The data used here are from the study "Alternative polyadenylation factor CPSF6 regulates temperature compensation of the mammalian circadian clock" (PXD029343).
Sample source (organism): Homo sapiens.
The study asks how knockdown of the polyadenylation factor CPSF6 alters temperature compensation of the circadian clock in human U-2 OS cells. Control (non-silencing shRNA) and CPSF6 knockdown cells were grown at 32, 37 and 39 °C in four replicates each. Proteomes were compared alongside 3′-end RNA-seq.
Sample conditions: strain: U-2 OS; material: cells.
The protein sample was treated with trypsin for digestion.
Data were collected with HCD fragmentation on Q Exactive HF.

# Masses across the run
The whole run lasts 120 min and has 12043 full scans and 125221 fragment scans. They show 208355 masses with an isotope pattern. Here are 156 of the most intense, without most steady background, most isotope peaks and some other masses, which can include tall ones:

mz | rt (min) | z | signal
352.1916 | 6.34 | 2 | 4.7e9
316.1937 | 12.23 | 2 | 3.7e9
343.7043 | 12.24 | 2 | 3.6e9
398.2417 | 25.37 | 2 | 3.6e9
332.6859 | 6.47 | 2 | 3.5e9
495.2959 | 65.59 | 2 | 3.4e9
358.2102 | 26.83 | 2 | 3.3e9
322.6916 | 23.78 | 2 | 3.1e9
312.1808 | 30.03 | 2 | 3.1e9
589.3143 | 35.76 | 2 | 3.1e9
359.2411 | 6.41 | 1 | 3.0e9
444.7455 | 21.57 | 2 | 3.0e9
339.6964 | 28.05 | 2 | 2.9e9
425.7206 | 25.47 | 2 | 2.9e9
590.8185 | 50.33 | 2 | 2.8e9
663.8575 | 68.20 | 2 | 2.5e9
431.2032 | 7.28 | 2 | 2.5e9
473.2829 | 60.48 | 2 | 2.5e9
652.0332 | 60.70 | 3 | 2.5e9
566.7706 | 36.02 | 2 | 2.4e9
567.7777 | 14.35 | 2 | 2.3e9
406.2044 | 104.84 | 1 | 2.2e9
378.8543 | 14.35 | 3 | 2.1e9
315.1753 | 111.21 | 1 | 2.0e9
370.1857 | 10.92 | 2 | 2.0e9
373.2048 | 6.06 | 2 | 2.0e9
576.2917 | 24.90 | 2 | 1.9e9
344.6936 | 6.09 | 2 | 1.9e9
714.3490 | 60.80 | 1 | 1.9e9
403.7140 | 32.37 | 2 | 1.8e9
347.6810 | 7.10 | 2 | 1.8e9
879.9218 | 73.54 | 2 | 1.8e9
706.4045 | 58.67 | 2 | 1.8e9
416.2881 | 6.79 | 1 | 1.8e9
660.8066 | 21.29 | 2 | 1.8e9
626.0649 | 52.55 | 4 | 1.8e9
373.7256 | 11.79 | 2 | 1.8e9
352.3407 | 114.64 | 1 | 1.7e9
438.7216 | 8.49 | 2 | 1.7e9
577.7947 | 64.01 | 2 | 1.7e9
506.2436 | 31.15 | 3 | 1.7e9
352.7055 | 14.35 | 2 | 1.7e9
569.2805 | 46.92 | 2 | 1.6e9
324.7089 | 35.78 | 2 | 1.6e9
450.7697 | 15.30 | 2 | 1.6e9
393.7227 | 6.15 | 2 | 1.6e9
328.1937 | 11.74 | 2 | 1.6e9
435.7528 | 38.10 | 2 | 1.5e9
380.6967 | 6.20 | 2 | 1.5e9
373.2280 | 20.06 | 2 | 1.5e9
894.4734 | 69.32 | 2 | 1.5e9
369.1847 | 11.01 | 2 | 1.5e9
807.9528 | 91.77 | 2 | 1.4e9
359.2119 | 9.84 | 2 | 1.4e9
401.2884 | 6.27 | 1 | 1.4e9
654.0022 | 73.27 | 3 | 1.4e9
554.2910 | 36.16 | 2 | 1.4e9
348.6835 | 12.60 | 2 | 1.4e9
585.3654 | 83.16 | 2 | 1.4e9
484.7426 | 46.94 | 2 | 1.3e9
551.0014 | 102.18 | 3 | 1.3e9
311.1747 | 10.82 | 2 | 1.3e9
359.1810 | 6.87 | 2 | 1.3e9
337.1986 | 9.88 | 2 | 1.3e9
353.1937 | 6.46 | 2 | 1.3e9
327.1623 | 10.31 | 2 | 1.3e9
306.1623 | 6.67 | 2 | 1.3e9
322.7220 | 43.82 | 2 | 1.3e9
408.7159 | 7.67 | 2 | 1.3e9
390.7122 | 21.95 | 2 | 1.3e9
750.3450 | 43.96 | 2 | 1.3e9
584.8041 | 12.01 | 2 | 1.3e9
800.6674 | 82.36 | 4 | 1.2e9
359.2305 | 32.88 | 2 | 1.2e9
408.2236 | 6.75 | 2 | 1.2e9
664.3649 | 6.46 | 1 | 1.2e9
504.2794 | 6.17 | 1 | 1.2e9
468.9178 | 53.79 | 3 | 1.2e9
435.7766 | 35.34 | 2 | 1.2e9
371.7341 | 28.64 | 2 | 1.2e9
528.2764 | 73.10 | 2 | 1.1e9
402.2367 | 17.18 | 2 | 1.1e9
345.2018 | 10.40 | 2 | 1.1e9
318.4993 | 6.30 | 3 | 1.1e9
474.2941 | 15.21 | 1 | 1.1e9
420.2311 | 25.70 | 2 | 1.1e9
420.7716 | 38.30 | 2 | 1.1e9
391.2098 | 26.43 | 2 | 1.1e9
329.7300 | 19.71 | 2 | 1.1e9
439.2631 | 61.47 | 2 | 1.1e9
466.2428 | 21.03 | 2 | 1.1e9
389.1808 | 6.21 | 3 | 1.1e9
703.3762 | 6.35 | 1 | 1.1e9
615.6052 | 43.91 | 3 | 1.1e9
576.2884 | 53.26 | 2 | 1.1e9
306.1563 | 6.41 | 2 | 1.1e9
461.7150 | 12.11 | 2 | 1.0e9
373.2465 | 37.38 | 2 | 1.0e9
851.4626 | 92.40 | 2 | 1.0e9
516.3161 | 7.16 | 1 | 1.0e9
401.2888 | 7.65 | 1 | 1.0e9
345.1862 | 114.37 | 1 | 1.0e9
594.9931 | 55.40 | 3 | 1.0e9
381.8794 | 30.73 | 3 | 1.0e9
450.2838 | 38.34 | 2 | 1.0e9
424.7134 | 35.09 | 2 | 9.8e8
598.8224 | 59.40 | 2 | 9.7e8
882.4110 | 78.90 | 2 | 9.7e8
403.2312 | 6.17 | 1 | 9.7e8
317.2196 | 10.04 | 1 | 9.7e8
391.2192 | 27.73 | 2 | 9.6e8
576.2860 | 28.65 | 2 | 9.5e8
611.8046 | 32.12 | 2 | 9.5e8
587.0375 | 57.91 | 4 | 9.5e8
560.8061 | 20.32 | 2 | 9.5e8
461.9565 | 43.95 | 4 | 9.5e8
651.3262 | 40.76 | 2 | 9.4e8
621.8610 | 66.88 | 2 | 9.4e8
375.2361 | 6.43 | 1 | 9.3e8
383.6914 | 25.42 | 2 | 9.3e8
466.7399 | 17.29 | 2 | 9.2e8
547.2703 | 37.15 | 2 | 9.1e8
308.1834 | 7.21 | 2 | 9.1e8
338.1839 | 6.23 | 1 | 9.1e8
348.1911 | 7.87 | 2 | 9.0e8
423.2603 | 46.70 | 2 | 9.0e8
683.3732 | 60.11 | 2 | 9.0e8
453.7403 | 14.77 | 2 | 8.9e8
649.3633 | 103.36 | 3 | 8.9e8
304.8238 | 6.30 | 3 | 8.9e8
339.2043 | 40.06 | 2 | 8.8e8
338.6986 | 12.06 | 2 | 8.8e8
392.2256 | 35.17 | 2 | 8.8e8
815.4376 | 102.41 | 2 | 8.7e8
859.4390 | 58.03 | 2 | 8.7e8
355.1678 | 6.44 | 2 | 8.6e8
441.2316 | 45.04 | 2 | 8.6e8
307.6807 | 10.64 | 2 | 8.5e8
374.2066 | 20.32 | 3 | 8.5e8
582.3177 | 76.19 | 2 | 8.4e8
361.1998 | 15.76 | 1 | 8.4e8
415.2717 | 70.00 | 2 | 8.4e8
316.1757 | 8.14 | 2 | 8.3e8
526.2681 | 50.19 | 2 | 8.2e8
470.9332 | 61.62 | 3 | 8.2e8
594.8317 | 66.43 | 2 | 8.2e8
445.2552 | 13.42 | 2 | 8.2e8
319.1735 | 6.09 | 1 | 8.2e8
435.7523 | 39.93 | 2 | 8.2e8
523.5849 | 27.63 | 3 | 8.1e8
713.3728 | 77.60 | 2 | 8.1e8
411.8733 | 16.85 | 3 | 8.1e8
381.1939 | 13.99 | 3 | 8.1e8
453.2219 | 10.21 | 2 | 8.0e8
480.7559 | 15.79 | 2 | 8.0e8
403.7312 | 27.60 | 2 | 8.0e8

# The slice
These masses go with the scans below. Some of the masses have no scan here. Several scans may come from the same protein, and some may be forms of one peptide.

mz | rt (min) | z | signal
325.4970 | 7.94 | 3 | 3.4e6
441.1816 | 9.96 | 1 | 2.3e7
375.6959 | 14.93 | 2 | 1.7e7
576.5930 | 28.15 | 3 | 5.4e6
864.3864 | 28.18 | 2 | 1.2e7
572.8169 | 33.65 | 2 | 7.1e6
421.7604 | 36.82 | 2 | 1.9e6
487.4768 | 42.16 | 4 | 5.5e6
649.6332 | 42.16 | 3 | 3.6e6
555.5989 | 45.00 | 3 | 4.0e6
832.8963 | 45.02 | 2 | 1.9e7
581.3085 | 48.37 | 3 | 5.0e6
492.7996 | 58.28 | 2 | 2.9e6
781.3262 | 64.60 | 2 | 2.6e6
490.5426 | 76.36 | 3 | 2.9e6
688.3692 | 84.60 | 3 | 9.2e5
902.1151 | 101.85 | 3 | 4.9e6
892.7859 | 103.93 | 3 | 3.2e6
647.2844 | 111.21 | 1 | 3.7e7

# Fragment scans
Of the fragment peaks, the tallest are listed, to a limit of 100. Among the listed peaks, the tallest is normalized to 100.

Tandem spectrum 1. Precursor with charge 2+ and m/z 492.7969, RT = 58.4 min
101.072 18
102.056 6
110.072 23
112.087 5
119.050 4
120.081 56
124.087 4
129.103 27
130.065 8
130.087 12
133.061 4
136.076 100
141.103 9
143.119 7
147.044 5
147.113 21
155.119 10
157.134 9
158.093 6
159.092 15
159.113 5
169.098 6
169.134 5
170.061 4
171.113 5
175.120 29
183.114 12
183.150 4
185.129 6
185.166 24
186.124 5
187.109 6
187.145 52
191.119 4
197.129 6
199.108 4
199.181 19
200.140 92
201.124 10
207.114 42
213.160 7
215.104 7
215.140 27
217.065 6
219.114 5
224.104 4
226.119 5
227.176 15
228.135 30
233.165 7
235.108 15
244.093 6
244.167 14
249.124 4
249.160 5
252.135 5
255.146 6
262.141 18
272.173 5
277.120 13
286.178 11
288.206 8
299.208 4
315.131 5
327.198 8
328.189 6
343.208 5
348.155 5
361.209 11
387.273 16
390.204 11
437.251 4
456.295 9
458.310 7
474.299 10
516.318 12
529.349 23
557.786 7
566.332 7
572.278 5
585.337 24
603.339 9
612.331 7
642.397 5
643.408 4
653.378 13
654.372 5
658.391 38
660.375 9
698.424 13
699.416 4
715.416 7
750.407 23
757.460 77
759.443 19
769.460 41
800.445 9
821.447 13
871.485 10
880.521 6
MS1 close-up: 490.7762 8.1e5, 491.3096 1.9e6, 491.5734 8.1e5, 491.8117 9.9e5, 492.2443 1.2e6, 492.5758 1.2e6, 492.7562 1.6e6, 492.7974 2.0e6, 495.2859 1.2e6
Ions assigned:
  175.120 y1
  288.206 y2
  529.349 y5
  757.460 y7
  228.135 b2
  158.093 y1-NH3
  200.140 a2
  112.087 immonium R-NH3
Suggested sequence: LNLDLAGLR, strong
Source protein: Centlein (CNTLN, Q9NXG0)
Looks chimeric with: M(+15.99)NVDQAFHELVR, charge 3, m/z 492.24; its peaks: y3 387.273, y4 516.318, y5 653.378, y6 800.445, y7 871.485

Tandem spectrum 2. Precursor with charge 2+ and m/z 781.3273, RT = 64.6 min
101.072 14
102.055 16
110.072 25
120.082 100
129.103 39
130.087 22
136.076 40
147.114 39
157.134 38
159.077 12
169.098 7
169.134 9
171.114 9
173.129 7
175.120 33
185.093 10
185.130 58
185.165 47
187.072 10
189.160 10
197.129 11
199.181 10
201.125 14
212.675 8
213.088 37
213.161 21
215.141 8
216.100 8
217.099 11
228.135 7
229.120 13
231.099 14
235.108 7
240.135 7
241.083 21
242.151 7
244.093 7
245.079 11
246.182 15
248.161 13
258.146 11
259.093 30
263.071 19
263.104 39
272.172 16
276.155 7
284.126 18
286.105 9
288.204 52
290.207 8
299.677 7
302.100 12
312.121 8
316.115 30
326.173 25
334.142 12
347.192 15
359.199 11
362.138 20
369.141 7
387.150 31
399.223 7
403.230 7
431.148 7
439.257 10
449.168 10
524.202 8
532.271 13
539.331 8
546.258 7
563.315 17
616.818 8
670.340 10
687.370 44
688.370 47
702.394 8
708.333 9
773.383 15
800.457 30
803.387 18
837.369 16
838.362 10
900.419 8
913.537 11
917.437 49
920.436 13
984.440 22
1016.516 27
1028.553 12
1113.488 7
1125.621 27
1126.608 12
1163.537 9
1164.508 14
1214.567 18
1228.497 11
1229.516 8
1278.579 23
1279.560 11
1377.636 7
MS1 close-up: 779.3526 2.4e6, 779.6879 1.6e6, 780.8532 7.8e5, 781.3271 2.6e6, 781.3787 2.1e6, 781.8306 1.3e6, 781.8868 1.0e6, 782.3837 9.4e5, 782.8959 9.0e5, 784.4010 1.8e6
Ions assigned:
  147.114 y1
  276.155 y2
  347.192 y3
  708.333 y6
  837.369 y7
  984.440 y8
  1113.488 y9
  1228.497 y10
  263.104 b2
  334.142 b3
  449.168 b4
  129.103 y1-H2O
  130.087 y1-NH3
  258.146 y2-H2O
  920.436 y8-CH4SO
  1164.508 y10-CH4SO
  235.108 a2
  102.055 immonium E
  120.082 immonium F
Suggested sequence: FN(+0.98)ADEFEDM(+15.99)VAEK, very strong
Source protein: Large ribosomal subunit protein uL16 (RPL10, P27635)

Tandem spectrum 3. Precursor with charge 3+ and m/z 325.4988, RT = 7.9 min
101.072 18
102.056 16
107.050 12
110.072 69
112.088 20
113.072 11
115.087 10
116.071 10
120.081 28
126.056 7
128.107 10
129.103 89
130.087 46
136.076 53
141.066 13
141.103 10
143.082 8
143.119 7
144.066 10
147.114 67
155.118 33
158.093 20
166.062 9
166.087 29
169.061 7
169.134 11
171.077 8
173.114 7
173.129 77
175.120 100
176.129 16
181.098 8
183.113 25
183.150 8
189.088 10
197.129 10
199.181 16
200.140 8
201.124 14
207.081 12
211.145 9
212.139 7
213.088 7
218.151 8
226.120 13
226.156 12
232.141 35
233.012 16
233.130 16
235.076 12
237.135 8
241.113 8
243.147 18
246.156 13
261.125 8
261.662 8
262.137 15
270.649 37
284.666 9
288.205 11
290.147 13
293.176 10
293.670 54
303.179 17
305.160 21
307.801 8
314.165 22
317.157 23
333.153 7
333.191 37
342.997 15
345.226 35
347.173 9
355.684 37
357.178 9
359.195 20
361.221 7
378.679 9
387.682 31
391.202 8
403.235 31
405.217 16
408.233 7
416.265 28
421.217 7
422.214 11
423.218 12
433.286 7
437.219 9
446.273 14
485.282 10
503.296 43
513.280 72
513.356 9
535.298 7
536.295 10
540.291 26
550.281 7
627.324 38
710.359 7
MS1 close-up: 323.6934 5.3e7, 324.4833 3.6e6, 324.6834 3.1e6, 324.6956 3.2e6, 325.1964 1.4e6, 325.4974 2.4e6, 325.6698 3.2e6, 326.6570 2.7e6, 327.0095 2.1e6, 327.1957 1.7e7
Ions assigned:
  175.120 y1
  290.147 y2
  403.235 y3
  540.291 y4
  270.649 y4++
  627.324 y5
  314.165 y5++
  387.682 y6++
  437.219 y7++
  201.124 b2
  158.093 y1-NH3
  262.137 y4-NH3++
  305.160 y5-H2O++
  710.359 y6-CH4SO
  355.684 y6-CH4SO++
  378.679 y6-H2O++
  405.217 y7-CH4SO++
  183.113 b2-H2O
  173.129 a2
  110.072 immonium H
  112.088 immonium R-NH3
Suggested sequence: TVM(+15.99)SHLDR, very strong
Source protein: N-acetyltaurine hydrolase (PTER, Q96BW5)

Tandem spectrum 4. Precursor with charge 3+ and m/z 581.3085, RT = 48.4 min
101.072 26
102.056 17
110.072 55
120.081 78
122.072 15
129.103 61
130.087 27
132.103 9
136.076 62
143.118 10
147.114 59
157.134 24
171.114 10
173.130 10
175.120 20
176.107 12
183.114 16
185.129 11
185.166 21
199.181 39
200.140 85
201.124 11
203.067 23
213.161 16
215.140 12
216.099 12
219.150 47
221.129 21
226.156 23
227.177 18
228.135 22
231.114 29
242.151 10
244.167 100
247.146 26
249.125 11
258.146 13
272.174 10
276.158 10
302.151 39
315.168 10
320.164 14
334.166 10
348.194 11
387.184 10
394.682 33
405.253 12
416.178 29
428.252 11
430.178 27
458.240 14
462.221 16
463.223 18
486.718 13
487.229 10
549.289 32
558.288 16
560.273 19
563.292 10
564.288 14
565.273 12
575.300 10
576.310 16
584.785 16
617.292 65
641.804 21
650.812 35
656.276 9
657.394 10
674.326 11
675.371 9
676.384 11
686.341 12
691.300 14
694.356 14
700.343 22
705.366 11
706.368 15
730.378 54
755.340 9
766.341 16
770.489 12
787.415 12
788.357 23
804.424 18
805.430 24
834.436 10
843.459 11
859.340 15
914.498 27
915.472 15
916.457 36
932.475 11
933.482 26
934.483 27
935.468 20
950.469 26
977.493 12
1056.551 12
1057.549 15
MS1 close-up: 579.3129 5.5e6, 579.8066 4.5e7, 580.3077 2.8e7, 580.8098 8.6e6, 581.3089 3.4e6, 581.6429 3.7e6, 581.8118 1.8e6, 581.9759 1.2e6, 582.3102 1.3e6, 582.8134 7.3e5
Ions assigned:
  147.114 y1
  244.167 y2
  657.394 y6
  770.489 y7
  859.340 b8
  430.178 b8++
  486.718 b9++
  650.812 b12++
  700.343 b13++
  129.103 y1-H2O
  130.087 y1-NH3
  226.156 y2-H2O
  584.785 b11-H2O++
  641.804 b12-H2O++
  575.300 p-H2O+++
  315.168 internal TNV
  428.252 internal LTNV
  110.072 immonium H
  136.076 immonium Y
Suggested sequence: YGGHGYSHILTNVVPK, strong
Source protein: N-acetyltaurine hydrolase (PTER, Q96BW5)

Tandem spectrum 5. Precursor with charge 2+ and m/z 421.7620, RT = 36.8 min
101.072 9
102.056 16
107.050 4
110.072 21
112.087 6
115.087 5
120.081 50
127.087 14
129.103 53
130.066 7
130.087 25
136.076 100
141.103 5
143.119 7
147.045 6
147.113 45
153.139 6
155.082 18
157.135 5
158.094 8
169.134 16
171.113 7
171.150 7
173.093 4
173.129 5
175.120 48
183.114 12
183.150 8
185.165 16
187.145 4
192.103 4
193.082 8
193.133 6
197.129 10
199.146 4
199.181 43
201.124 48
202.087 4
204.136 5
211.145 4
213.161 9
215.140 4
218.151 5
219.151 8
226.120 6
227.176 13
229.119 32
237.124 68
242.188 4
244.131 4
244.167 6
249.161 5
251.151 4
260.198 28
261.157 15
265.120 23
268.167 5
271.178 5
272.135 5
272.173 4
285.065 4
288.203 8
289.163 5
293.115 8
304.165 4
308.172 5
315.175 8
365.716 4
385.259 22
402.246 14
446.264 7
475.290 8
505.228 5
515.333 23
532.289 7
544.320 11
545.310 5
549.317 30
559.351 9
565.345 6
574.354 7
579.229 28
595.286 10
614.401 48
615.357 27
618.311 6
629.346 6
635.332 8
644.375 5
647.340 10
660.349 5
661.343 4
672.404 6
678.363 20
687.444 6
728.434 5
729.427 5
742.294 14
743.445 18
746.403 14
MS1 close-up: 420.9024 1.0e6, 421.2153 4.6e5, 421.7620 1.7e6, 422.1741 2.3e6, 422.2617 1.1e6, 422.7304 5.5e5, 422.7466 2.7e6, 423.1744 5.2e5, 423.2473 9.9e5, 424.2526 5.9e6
Ions assigned:
  175.120 y1
  289.163 y2
  402.246 y3
  515.333 y4
  614.401 y5
  743.445 y6
  229.119 b2
  158.094 y1-NH3
  272.135 y2-NH3
  201.124 a2
  102.056 immonium E
  112.087 immonium R-NH3
Suggested sequence: VEVLINR, very strong
Source protein: Synaptonemal complex central element protein 1 (SYCE1, Q8N0S2)

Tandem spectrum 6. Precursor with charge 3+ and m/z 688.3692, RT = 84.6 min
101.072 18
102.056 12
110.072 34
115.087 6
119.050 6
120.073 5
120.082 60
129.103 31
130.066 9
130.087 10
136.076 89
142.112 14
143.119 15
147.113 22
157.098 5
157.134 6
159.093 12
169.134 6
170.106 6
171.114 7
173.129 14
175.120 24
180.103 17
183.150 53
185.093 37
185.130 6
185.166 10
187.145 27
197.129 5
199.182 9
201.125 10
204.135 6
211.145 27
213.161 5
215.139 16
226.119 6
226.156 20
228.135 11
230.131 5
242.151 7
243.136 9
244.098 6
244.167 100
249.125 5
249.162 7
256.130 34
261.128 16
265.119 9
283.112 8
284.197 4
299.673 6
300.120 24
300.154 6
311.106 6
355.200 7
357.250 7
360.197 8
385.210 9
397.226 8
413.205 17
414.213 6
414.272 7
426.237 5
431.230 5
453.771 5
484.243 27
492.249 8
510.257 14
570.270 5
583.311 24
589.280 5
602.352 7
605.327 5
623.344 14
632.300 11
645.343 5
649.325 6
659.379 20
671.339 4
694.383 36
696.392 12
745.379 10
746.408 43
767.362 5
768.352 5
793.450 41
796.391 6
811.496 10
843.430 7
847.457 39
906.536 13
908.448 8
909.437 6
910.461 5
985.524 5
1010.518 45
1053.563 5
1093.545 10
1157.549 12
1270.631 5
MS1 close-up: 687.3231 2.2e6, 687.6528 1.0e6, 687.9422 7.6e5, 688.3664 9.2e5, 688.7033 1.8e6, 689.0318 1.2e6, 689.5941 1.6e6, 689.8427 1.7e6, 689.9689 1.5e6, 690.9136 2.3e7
Ions assigned:
  147.113 y1
  244.167 y2
  357.250 y3
  414.272 y4
  602.352 y6
  659.379 y7
  746.408 y8
  847.457 y9
  1010.518 y10
  1157.549 y11
  1270.631 y12
  211.145 b2
  510.257 b5
  623.344 b6
  694.383 b7
  793.450 b8
  906.536 b9
  1053.563 b10
  129.103 y1-H2O
  130.087 y1-NH3
  226.156 y2-H2O
  249.162 y5-H2O++
  570.270 y11-H2O++
  492.249 b5-H2O
  605.327 b6-H2O
  183.150 a2
  143.119 internal AV-CO
  157.098 internal PS-CO
  157.134 internal IA-CO
  171.114 internal AV
  185.093 internal PS
  185.130 internal IA
  185.166 internal VI-CO
  213.161 internal VI
  261.128 internal IM(+15.99)
  265.119 internal YT
  283.112 internal M(+15.99)Y-CO
  284.197 internal IAV
  300.120 internal PSD
  300.154 internal DIA
  311.106 internal M(+15.99)Y
  360.197 internal VIM(+15.99)
  413.205 internal LPSD
  431.230 internal AVIM(+15.99)
  484.243 internal PSDIA
  583.311 internal PSDIAV
  136.076 immonium Y
Suggested sequence: PLPSDIAVIM(+15.99)YTSGSTGLPK, very strong
Source protein: Fatty acid CoA ligase Acsl3 (ACSL3, O95573)

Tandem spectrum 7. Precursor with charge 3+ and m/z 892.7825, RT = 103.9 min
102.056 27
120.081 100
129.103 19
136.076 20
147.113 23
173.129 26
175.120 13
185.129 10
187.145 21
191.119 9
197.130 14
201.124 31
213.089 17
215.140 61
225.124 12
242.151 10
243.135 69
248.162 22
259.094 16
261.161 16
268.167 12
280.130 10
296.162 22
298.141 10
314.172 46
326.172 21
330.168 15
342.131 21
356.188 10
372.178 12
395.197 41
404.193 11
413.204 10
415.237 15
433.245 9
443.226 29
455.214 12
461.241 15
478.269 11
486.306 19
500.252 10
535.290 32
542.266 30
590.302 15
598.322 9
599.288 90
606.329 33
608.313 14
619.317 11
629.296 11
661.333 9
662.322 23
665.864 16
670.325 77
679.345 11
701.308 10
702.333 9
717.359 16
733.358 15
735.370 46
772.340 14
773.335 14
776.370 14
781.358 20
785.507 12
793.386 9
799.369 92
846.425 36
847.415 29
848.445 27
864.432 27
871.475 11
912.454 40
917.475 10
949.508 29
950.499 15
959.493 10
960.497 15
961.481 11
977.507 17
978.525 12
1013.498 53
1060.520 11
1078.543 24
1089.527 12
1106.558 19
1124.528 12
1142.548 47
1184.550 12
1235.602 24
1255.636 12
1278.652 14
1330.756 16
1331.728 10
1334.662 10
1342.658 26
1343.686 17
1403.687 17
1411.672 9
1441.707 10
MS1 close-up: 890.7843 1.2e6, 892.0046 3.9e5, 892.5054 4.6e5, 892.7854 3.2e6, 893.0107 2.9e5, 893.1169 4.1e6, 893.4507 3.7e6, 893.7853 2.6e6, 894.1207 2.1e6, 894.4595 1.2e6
Ions assigned:
  147.113 y1
  248.162 y2
  395.197 y3
  542.266 y4
  599.288 y5
  670.325 y6
  799.369 y7
  912.454 y8
  1013.498 y9
  1142.548 y10
  1255.636 y11
  1342.658 y12
  243.135 b2
  314.172 b3
  461.241 b4
  608.313 b5
  679.345 b6
  793.386 b7
  864.432 b8
  977.507 b9
  1106.558 b10
  1235.602 b11
  1334.662 b12
  129.103 y1-H2O
  478.269 y4-CH4SO
  535.290 y5-CH4SO
  606.329 y6-CH4SO
  735.370 y7-CH4SO
  781.358 y7-H2O
  949.508 y9-CH4SO
  1078.543 y10-CH4SO
  1124.528 y10-H2O
  619.317 y11-H2O++
  225.124 b2-H2O
  296.162 b3-H2O
  443.226 b4-H2O
  590.302 b5-H2O
  661.333 b6-H2O
  776.370 b7-NH3
  846.425 b8-H2O
  959.493 b9-H2O
  960.497 b9-NH3
  1089.527 b10-NH3
  1403.687 b13-H2O
  102.056 a1
  215.140 a2
  433.245 a4
  173.129 internal SI-CO
  185.129 internal LA
  201.124 internal SI
  259.094 internal EE
  330.168 internal SIE
  372.178 internal LEE
  404.193 internal FANA
  120.081 immonium F
Suggested sequence: ELAFFANALEEVSIETIEAGFM(+15.99)TK, very strong
Source protein: Isocitrate dehydrogenase [NADP] cytoplasmic (IDH1, O75874)

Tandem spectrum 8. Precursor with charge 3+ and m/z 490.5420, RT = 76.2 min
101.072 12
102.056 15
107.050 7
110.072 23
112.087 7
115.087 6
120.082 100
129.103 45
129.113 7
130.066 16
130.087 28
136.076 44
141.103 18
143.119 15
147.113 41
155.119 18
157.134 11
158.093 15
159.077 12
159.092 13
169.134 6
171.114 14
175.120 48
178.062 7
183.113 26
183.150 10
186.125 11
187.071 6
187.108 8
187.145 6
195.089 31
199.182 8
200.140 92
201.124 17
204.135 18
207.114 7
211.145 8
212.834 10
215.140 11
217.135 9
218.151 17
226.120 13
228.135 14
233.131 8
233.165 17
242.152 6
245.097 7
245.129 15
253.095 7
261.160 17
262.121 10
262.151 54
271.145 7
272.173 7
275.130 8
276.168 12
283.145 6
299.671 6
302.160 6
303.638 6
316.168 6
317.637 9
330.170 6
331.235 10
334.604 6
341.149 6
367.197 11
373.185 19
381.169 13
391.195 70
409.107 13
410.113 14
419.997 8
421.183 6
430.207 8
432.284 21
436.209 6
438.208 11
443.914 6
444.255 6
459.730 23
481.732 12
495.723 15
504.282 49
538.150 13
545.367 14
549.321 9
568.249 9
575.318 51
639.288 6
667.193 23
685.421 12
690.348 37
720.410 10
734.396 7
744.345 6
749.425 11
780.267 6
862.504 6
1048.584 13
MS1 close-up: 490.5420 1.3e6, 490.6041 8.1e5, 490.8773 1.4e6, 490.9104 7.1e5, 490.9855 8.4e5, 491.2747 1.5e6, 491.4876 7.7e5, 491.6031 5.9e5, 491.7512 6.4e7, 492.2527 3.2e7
Ions assigned:
  175.120 y1
  262.151 y2
  391.195 y3
  504.282 y4
  575.318 y5
  690.348 y6
  228.135 b2
  538.150 b4
  667.193 b5
  158.093 y1-NH3
  245.129 y2-NH3
  373.185 y3-H2O
  200.140 a2
  330.170 internal LES
  101.072 immonium Q
  102.056 immonium E
  112.087 immonium R-NH3
  129.113 immonium R
Suggested sequence: NLQEEIDALESR plus an iron(III) ion in place of three protons (+52.911 Da), site not determined, strong
Source protein: Prefoldin subunit 4 (PFDN4, Q9NQP4)

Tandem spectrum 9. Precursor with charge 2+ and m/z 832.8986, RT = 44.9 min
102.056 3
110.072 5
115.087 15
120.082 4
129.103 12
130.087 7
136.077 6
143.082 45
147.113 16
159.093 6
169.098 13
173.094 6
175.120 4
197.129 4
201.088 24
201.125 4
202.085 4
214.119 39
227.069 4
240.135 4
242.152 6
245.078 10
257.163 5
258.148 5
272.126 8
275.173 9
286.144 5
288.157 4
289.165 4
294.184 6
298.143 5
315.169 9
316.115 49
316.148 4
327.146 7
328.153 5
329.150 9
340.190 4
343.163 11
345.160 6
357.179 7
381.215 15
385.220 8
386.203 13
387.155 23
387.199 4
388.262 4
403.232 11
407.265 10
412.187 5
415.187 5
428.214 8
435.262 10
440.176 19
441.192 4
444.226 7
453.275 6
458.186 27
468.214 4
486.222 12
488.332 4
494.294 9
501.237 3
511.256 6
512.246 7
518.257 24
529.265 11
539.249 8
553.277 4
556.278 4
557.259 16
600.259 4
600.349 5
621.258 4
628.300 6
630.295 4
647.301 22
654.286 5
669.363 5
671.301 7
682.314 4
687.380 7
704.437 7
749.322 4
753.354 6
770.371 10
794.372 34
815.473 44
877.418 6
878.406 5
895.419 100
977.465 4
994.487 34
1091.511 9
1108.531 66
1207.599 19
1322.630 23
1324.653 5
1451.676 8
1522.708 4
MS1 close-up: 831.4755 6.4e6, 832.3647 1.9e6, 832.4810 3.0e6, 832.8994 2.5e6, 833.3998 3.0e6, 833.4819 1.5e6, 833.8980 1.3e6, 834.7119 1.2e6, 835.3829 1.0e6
Ions assigned:
  147.113 y1
  275.173 y2
  403.232 y3
  518.257 y4
  647.301 y5
  794.372 y6
  895.419 y7
  994.487 y8
  1108.531 y9
  1207.599 y10
  1322.630 y11
  1451.676 y12
  1522.708 y13
  143.082 b2
  214.119 b3
  343.163 b4
  458.186 b5
  557.259 b6
  671.301 b7
  770.371 b8
  129.103 y1-H2O
  130.087 y1-NH3
  257.163 y2-H2O
  258.148 y2-NH3
  385.220 y3-H2O
  386.203 y3-NH3
  501.237 y4-NH3
  977.465 y8-NH3
  1091.511 y9-NH3
  440.176 b5-H2O
  539.249 b6-H2O
  115.087 a2
  315.169 a4
  529.265 a6
  173.094 internal AE-CO
  201.088 internal AE
  201.125 internal VT
  227.069 internal ED-H2O
  245.078 internal ED
  272.126 internal AAE
  316.115 internal AED
  387.155 internal AAED
  428.214 internal DVNV
  102.056 immonium E
  120.082 immonium F
Suggested sequence: AAAEDVNVTFEDQQK, very strong
Source protein: Prefoldin subunit 4 (PFDN4, Q9NQP4)

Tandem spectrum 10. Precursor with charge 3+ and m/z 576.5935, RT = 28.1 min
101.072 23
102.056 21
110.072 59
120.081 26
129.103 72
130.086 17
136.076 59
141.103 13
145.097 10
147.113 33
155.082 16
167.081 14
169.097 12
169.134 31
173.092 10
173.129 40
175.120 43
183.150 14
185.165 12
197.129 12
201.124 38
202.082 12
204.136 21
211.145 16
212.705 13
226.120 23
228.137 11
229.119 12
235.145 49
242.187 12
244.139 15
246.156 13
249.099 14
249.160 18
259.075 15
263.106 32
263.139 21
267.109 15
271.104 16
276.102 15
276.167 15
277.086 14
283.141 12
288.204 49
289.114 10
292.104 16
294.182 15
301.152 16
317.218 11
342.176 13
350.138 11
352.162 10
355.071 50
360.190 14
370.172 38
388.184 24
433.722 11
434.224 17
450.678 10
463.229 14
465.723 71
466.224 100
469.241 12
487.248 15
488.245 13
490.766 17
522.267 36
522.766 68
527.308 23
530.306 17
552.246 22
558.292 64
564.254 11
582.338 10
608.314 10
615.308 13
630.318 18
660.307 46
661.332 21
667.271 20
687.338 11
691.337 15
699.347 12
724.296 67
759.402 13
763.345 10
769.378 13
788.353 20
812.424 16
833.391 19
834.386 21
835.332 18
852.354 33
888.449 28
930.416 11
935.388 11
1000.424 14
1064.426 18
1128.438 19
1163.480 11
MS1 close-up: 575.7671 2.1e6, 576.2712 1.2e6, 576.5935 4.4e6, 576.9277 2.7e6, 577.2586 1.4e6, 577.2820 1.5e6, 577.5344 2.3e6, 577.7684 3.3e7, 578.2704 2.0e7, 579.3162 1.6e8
Ions assigned:
  175.120 y1
  276.167 y2
  552.246 y4
  667.271 y5
  724.296 y6
  852.354 y7
  1128.438 y9
  201.124 b2
  488.245 y4-CH4SO
  788.353 y7-CH4SO
  835.332 y7-NH3
  935.388 y8-CH4SO
  173.129 a2
  101.072 immonium Q
  102.056 immonium E
Suggested sequence: ISGGSVVEM(+15.99)QGDEM(+15.99)TR, strong
Source protein: Isocitrate dehydrogenase [NADP] cytoplasmic (IDH1, O75874)

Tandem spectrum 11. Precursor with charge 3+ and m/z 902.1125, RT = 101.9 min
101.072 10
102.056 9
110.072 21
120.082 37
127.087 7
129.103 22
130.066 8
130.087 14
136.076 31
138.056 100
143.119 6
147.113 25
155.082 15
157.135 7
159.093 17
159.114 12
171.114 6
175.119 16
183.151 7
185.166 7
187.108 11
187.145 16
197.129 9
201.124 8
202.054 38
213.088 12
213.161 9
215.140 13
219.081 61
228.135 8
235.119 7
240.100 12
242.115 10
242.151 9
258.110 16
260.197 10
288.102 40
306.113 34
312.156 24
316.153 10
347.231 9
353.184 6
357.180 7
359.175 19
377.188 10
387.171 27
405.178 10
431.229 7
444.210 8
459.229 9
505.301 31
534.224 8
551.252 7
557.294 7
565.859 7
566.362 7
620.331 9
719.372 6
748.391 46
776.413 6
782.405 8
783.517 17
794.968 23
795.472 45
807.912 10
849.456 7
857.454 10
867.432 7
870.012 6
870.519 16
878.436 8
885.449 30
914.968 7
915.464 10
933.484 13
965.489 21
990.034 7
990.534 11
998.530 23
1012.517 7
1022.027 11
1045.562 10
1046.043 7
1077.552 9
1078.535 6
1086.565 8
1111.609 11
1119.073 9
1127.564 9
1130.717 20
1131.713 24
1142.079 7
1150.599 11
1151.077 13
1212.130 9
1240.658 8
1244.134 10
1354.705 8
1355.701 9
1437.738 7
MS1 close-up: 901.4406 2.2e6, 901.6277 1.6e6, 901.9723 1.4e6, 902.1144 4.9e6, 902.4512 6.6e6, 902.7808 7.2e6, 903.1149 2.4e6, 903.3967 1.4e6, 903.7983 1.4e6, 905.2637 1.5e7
Ions assigned:
  147.113 y1
  260.197 y2
  347.231 y3
  505.301 y5
  620.331 y6
  748.391 y8
  885.449 y9
  998.530 y10
  1111.609 y11
  1240.658 y12
  1354.705 y13
  807.912 y15++
  857.454 y16++
  914.968 y17++
  965.489 y18++
  1022.027 y19++
  878.436 y24+++
  219.081 b2
  306.113 b3
  405.178 b4
  534.224 b5
  129.103 y1-H2O
  130.087 y1-NH3
  867.432 y9-H2O
  1437.738 y14-CH4SO
  933.484 y18-CH4SO++
  990.034 y19-CH4SO++
  1077.552 y20-NH3++
  1142.079 y21-NH3++
  155.082 b2-CH4SO
  242.115 b3-CH4SO
  288.102 b3-H2O
  387.171 b4-H2O
  377.188 a4
  316.153 internal SVE
  357.180 internal VEQ
  444.210 internal SVEQ
  101.072 immonium Q
  102.056 immonium E
  110.072 immonium H
  915.464 y17++ isotope
  990.534 y19-CH4SO++ isotope
  1355.701 y13 isotope
Suggested sequence: AM(+15.99)SVEQLTDVLM(+15.99)NEILHGADGTSIK, very strong
Source protein: N-acetyltaurine hydrolase (PTER, Q96BW5)

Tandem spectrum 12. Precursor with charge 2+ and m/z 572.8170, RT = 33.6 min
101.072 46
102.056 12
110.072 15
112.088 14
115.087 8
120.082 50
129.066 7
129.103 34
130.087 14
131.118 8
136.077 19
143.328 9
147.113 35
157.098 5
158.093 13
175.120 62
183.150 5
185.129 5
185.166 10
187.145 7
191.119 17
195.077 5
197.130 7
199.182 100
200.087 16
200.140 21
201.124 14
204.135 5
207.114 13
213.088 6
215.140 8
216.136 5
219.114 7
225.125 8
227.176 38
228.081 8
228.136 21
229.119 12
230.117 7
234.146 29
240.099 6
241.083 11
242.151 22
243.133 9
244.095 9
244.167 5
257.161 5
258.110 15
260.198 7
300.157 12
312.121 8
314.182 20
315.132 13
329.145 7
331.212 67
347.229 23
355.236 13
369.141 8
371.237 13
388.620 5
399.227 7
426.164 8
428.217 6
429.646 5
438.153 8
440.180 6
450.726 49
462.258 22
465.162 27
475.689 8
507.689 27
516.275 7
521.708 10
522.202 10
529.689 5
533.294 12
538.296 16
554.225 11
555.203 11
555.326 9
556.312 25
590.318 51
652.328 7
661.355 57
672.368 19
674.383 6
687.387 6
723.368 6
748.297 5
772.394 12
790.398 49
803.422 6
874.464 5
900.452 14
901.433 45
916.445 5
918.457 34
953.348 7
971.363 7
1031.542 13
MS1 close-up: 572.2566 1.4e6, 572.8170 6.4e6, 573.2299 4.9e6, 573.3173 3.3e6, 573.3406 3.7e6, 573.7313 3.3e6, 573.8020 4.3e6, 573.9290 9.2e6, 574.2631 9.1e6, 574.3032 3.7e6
Ions assigned:
  147.113 y1
  234.146 y2
  347.229 y3
  462.258 y4
  533.294 y5
  590.318 y6
  661.355 y7
  790.398 y8
  918.457 y9
  1031.542 y10
  516.275 y10++
  227.176 b2
  355.236 b3
  129.103 y1-H2O
  130.087 y1-NH3
  216.136 y2-H2O
  772.394 y8-H2O
  900.452 y9-H2O
  901.433 y9-NH3
  450.726 y9-H2O++
  199.182 a2
  240.099 internal EAG-H2O
  244.095 internal GAD
  258.110 internal EAG
  300.157 internal ADI
  315.132 internal AGAD
  329.145 internal QEA
  101.072 immonium Q
  102.056 immonium E
Suggested sequence: ILQEAGADISK, very strong
Source protein: N-acetyltaurine hydrolase (PTER, Q96BW5)

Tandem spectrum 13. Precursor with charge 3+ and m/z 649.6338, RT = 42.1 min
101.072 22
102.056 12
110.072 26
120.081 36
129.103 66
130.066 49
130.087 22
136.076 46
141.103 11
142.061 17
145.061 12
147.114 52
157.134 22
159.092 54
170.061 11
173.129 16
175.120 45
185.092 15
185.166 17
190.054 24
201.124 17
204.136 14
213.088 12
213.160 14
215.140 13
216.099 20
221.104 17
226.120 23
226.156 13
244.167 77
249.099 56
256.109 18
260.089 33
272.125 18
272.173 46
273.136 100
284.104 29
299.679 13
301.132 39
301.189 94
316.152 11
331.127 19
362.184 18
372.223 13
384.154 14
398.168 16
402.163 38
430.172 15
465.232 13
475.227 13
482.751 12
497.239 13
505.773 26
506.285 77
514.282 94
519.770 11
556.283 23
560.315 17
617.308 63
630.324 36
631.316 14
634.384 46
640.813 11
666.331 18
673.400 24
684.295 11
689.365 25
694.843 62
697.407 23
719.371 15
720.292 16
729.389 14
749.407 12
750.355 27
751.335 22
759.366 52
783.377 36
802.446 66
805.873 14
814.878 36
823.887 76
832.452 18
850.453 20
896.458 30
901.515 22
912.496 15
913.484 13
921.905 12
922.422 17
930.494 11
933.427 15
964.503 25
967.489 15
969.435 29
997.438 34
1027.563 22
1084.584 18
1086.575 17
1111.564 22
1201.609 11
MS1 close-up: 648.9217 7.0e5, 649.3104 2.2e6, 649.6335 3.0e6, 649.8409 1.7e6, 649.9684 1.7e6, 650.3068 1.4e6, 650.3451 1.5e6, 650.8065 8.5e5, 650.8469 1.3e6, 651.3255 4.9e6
Ions assigned:
  175.120 y1
  272.173 y2
  506.285 y4
  634.384 y5
  749.407 y6
  850.453 y7
  964.503 y8
  482.751 y8++
  1111.564 y9
  556.283 y9++
  666.331 y11++
  694.843 y12++
  759.366 y13++
  823.887 y14++
  301.132 b2
  430.172 b3
  832.452 y7-H2O
  750.355 y13-H2O++
  814.878 y14-H2O++
  284.104 b2-NH3
  273.136 a2
  331.127 internal NTD
  102.056 immonium E
  110.072 immonium H
  120.081 immonium F
  136.076 immonium Y
  159.092 immonium W
Suggested sequence: NWEEGGYFNTDKPHPR, very strong
Source protein: Fatty acid CoA ligase Acsl3 (ACSL3, O95573)

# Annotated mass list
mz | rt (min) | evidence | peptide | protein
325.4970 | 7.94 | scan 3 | TVM(+15.99)SHLDR | PTER
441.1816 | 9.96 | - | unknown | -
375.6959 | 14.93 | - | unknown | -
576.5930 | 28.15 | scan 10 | ISGGSVVEM(+15.99)QGDEM(+15.99)TR | IDH1
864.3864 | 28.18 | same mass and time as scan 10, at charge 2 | ISGGSVVEM(+15.99)QGDEM(+15.99)TR | IDH1
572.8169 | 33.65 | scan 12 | ILQEAGADISK | PTER
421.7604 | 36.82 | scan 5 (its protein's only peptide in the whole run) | VEVLINR | SYCE1 (rests on one peptide)
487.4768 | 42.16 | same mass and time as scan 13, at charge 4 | NWEEGGYFNTDKPHPR | ACSL3
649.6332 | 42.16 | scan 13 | NWEEGGYFNTDKPHPR | ACSL3
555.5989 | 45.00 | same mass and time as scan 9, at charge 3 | AAAEDVNVTFEDQQK | PFDN4
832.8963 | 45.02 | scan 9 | AAAEDVNVTFEDQQK | PFDN4
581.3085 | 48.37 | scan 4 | YGGHGYSHILTNVVPK | PTER
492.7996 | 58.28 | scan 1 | LNLDLAGLR | CNTLN
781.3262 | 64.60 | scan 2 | FN(+0.98)ADEFEDM(+15.99)VAEK | RPL10
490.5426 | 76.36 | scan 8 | NLQEEIDALESR with an iron(III) ion in place of three protons (+52.911 Da); the site is not settled | PFDN4
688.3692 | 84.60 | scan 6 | PLPSDIAVIM(+15.99)YTSGSTGLPK | ACSL3
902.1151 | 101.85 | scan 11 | AM(+15.99)SVEQLTDVLM(+15.99)NEILHGADGTSIK | PTER
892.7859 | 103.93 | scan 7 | ELAFFANALEEVSIETIEAGFM(+15.99)TK | IDH1
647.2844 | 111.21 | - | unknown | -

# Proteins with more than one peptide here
- Scans 3, 4, 11 and 12: 4 peptides of N-acetyltaurine hydrolase (PTER, Q96BW5). These scans cover residues 139-163, 215-233 and 308-323 of its 349 residues.
- Scans 6 and 13: 2 peptides of Fatty acid CoA ligase Acsl3 (ACSL3, O95573). These scans cover residues 276-295 and 510-525 of its 720 residues.
- Scans 7 and 10: 2 peptides of Isocitrate dehydrogenase [NADP] cytoplasmic (IDH1, O75874). These scans cover residues 5-20 and 351-374 of its 414 residues.
- Scans 8 and 9: 2 peptides of Prefoldin subunit 4 (PFDN4, Q9NQP4). These scans cover residues 8-22 and 93-104 of its 134 residues.